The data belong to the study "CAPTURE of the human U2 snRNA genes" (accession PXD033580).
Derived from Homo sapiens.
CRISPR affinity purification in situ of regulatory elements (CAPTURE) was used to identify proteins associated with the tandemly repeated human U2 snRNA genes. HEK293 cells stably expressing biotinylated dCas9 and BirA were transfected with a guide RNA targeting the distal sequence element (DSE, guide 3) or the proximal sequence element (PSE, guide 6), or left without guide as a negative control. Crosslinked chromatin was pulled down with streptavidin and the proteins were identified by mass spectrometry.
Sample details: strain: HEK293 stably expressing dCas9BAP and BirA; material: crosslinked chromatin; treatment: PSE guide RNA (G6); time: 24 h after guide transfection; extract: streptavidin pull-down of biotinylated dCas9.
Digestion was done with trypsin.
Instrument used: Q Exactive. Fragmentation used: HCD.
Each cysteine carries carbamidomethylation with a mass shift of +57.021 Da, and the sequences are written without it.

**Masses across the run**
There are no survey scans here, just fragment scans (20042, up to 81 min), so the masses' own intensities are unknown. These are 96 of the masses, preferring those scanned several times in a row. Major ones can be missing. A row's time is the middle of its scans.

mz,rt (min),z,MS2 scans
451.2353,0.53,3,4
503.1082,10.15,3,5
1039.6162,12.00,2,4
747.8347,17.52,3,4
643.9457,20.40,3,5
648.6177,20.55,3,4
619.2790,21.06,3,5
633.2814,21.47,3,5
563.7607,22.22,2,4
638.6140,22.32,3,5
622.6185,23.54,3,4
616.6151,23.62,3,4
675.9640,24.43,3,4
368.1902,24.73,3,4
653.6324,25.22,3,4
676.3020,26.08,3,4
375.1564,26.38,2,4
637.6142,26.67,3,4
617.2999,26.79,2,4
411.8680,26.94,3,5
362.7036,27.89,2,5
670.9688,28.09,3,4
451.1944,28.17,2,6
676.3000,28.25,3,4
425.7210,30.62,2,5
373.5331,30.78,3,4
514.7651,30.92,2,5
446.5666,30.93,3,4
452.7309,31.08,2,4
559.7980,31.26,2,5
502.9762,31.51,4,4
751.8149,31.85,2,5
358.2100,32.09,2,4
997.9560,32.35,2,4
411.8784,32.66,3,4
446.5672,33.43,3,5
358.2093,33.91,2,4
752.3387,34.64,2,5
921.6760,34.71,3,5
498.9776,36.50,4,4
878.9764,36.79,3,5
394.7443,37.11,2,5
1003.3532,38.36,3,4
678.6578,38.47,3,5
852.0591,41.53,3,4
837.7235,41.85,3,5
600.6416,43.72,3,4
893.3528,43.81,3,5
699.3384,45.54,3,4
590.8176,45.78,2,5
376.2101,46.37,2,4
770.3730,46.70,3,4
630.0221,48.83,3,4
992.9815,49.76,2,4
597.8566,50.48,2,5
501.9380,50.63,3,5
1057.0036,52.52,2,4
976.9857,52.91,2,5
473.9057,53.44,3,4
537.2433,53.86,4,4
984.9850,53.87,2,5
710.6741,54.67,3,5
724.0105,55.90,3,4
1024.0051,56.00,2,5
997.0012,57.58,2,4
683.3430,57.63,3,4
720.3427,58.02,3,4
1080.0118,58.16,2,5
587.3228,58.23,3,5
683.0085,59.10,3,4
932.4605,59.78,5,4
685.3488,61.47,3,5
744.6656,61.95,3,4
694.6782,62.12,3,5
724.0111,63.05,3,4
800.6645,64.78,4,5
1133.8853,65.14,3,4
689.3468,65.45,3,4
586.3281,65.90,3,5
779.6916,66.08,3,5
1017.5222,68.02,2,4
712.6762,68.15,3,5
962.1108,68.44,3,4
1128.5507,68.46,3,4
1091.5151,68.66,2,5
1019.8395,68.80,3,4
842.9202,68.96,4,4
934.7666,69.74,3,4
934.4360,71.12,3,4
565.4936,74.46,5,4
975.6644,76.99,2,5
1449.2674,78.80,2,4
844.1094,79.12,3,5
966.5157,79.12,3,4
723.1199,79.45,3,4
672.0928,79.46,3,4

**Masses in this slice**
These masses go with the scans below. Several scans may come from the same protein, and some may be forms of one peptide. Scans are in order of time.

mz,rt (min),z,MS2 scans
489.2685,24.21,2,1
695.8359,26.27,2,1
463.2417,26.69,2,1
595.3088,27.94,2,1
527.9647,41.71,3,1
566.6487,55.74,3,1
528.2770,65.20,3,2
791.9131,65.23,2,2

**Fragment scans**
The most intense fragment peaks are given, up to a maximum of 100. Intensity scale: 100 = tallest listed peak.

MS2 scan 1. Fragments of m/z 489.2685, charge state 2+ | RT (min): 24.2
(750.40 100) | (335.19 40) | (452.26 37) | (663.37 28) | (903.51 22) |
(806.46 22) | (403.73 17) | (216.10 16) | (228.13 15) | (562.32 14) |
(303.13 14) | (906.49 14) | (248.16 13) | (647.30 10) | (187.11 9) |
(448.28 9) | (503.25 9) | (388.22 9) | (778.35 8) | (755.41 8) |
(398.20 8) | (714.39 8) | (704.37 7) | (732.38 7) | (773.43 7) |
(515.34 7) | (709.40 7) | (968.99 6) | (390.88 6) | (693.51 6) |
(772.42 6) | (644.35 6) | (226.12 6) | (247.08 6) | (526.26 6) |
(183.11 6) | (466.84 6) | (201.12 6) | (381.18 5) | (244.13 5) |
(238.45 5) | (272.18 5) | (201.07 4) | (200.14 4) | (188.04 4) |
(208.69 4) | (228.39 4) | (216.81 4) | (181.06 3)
Assignment: AGVSTNISTK
Confidence: 99%
Source protein: Nuclear pore complex protein Nup98-Nup96 (NUP98, P52948)
Interpreted peaks:
y7	750.40
y3	335.19
y6	663.37
internal TN	216.10
b3	228.13
y5	562.32
internal STN	303.13
y9	906.49
y2	248.16
internal VS	187.11
y4	448.28
b5-H2O	398.20
internal IS-H2O	183.11
internal IS	201.12
internal GVS	244.13
a3	200.14

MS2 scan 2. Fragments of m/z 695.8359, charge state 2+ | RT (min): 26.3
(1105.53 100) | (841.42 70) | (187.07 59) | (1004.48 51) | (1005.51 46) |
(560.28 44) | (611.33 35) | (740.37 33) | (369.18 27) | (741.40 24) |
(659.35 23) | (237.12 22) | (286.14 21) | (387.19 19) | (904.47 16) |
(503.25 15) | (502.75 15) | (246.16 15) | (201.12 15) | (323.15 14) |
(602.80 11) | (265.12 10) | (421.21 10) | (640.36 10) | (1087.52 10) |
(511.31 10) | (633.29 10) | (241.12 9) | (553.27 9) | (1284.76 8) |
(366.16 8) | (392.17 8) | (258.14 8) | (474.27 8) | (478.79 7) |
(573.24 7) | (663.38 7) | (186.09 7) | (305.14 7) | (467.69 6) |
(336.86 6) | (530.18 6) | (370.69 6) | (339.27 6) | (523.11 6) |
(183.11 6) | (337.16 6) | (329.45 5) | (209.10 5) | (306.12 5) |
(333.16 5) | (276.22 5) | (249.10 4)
Assignment: DAVTYTEHAK(+100.02)R
Confidence: 90%
Source protein: Histone H4 (H4C1, P62805)
Interpreted peaks:
y8	1105.53
y6	841.42
b2	187.07
y7	1004.48
y4	611.33
y5	740.37
b4-H2O	369.18
internal TY-CO	237.12
b3	286.14
b4	387.19
y7 2+	502.75
internal VT	201.12
y9 2+	602.80
internal TY	265.12
y6 2+	421.21
y8-H2O	1087.52
b6-H2O	633.29
y8 2+	553.27
a3	258.14
y3	474.27
y5 2+	370.69
internal VT-H2O	183.11
internal HA	209.10

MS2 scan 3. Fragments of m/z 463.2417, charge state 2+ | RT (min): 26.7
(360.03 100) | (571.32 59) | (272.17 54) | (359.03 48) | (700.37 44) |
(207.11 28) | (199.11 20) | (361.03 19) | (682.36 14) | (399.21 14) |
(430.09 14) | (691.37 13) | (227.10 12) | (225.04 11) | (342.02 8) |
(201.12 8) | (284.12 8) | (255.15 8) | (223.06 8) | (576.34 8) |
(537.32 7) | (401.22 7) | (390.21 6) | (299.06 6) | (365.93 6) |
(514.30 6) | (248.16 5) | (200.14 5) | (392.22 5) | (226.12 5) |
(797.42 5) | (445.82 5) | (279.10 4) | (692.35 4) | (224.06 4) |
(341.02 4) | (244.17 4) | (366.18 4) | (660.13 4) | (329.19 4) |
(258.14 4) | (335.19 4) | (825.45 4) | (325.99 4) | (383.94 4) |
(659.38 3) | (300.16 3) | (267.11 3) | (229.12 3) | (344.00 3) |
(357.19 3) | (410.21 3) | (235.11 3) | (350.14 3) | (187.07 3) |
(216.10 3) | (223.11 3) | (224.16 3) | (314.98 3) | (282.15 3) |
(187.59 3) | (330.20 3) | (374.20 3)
Assignment: AGPEGIEPR
Confidence: 99%
Source protein: Unhealthy ribosome biogenesis protein 2 homolog (URB2, Q14146)
Interpreted peaks:
y5	571.32
y2	272.17
y6	700.37
y6-H2O	682.36
y7 2+	399.21
internal GPE	284.12
y2-NH3	255.15
y3	401.22
y7-H2O 2+	390.21
y4	514.30
b3	226.12
y7	797.42
internal EGI	300.16
internal EGI-H2O	282.15

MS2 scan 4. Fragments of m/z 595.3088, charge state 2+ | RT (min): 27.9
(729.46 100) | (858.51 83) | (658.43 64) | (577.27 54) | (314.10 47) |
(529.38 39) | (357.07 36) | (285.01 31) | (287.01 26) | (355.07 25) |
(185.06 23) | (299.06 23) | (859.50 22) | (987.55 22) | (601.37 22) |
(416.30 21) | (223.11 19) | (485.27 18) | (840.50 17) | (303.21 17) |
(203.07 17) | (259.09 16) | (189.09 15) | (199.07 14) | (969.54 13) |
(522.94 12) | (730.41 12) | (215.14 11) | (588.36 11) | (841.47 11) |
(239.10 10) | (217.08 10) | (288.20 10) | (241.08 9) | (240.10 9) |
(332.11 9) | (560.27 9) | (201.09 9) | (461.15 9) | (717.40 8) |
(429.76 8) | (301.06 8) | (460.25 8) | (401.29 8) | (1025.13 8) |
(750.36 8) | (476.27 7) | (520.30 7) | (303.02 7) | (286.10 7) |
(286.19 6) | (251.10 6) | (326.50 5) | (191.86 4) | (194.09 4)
Assignment: DSEEAEIIRK
Confidence: 99%
Source protein: Poly [ADP-ribose] polymerase 1 (PARP1, P09874)
Interpreted peaks:
y6	729.46
y7	858.51
y5	658.43
b3-H2O	314.10
y4	529.38
b2-H2O	185.06
y8	987.55
y3	416.30
y8-H2O 2+	485.27
y7-H2O	840.50
y2	303.21
b2	203.07
internal EE	259.09
internal SE-CO	189.09
internal SE-H2O	199.07
y8-H2O	969.54
y7-NH3	841.47
internal SE	217.08
internal EE-H2O	241.08
b3	332.11
internal EA	201.09
b4	461.15
y7 2+	429.76
y2-NH3	286.19

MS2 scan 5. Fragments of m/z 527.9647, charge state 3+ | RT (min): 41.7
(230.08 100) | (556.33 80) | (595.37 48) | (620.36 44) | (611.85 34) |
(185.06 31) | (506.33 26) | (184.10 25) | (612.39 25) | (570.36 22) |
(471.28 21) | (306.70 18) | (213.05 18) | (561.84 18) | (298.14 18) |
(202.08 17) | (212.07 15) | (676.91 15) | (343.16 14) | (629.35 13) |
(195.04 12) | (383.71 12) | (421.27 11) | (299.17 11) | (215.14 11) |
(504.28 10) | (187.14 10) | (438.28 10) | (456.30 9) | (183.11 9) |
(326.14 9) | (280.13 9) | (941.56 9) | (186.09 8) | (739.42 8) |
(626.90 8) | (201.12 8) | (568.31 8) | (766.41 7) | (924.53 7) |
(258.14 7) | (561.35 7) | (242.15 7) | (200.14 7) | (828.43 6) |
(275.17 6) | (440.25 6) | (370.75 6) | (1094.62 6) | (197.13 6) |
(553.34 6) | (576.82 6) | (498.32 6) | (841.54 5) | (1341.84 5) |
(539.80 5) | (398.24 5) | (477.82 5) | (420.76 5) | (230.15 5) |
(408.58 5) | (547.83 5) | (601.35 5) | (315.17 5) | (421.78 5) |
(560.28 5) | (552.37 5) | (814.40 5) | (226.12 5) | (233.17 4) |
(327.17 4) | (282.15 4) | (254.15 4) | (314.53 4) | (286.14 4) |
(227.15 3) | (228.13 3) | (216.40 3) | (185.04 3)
Assignment: DNIQGITK(+100.02)PAIRR
Confidence: 90%
Source protein: Histone H4 (H4C1, P62805)
Interpreted peaks:
b2	230.08
y9 2+	556.33
y5-NH3	595.37
y10 2+	620.36
y10-NH3 2+	611.85
y5	612.39
y7 2+	471.28
y5 2+	306.70
b2-NH3	213.05
a2	202.08
b2-H2O	212.07
y11 2+	676.91
b3	343.16
internal IQG	299.17
internal IT	215.14
internal IT-CO	187.14
internal PAIR	438.28
b3-NH3	326.14
y7	941.56
internal QG	186.09
y7-NH3	924.53
internal IQ	242.15
internal NI-CO	200.14
internal IT-H2O	197.13
y4-NH3	498.32
y6 2+	420.76
a3	315.17
internal NI	228.13

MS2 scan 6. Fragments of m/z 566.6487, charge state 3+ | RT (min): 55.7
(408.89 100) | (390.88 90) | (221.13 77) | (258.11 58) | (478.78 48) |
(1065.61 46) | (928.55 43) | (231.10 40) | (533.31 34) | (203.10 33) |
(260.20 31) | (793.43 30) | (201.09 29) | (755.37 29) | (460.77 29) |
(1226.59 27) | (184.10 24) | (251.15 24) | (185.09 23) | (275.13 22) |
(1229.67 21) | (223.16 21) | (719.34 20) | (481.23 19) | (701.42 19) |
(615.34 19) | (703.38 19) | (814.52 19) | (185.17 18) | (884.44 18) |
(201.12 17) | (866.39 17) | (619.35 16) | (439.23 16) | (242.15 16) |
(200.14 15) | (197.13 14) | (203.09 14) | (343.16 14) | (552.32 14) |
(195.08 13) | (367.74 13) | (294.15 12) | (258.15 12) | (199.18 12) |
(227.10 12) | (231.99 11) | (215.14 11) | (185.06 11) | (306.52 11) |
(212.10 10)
Assignment: IGAEVYHNLK(+100.02)NVIK
Confidence: 40%
Close rivals: something else (60%)
Source protein: Alpha-enolase (ENO1, P06733), if the peptide is right
Interpreted peaks:
y8	1065.61
y7	928.55
y8 2+	533.31
y2	260.20
y5	701.42
y6	814.52
b8	884.44
b3	242.15

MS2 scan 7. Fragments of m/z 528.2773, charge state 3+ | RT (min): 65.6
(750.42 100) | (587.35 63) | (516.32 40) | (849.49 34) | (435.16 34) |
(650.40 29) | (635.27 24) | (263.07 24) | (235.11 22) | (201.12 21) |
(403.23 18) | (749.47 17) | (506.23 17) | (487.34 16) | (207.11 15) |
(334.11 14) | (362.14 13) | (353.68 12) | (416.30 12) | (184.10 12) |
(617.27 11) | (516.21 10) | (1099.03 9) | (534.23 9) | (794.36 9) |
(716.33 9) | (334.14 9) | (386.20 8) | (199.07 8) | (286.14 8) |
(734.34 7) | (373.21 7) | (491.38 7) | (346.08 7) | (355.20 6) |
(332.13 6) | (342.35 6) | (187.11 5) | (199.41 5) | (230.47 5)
Assignment: TVTAM(+15.99)DVVYALK(+100.02)R
Confidence: 90%
Source protein: Histone H4 (H4C1, P62805)
Interpreted peaks:
y5	750.42
y4	587.35
y3	516.32
y6	849.49
internal TAM(+15.99)D	435.16
b6	635.27
internal M(+15.99)D	263.07
internal YA	235.11
b2	201.12
y2	403.23
internal YA-CO	207.11
internal AM(+15.99)D	334.11
internal M(+15.99)DV	362.14
b6-H2O	617.27
b7-H2O	716.33
y2-NH3	386.20
b7	734.34
b4	373.21
b4-H2O	355.20

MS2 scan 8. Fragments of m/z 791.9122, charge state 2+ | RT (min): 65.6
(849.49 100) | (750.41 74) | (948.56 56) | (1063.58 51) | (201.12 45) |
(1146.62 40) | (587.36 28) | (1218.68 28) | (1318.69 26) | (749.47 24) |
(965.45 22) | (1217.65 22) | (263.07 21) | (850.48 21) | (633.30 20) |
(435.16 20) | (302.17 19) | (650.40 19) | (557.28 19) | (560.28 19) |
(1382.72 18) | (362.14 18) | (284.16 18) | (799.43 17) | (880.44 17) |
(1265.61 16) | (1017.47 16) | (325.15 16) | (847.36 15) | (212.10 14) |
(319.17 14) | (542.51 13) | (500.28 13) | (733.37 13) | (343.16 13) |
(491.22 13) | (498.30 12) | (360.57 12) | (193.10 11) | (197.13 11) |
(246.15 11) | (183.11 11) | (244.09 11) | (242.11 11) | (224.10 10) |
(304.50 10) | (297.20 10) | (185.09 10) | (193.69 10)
The same neutral mass as scan 7, in a different charge state and at about the same time. The peaks in common include scan 7's b2, y4, y5 and y6.
Assignment: TVTAM(+15.99)DVVYALK(+100.02)R
Confidence: 90%
Source protein: Histone H4 (H4C1, P62805)
Interpreted peaks:
y6	849.49
y5	750.41
y7	948.56
y8	1063.58
b2	201.12
y9-CH4SO	1146.62
y4	587.36
internal M(+15.99)D	263.07
internal TAM(+15.99)D	435.16
b3	302.17
y11	1382.72
internal M(+15.99)DV	362.14
b3-H2O	284.16
y5-NH3	733.37
b2-H2O	183.11

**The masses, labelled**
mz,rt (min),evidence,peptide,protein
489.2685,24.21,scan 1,AGVSTNISTK,NUP98
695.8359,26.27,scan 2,DAVTYTEHAK(+100.02)R,H4C1
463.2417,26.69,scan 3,AGPEGIEPR,URB2
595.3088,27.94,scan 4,DSEEAEIIRK,PARP1
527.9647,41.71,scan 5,DNIQGITK(+100.02)PAIRR,H4C1
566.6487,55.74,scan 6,IGAEVYHNLK(+100.02)NVIK (only a guess),"ENO1, if the peptide is right"
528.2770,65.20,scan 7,TVTAM(+15.99)DVVYALK(+100.02)R,H4C1
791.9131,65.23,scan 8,TVTAM(+15.99)DVVYALK(+100.02)R,H4C1

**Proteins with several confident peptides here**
- Scans 2, 5, 7 and 8: 3 peptides of Histone H4 (H4C1, P62805). These scans cover residues 25-37, 69-79 and 81-93 of its 103 residues.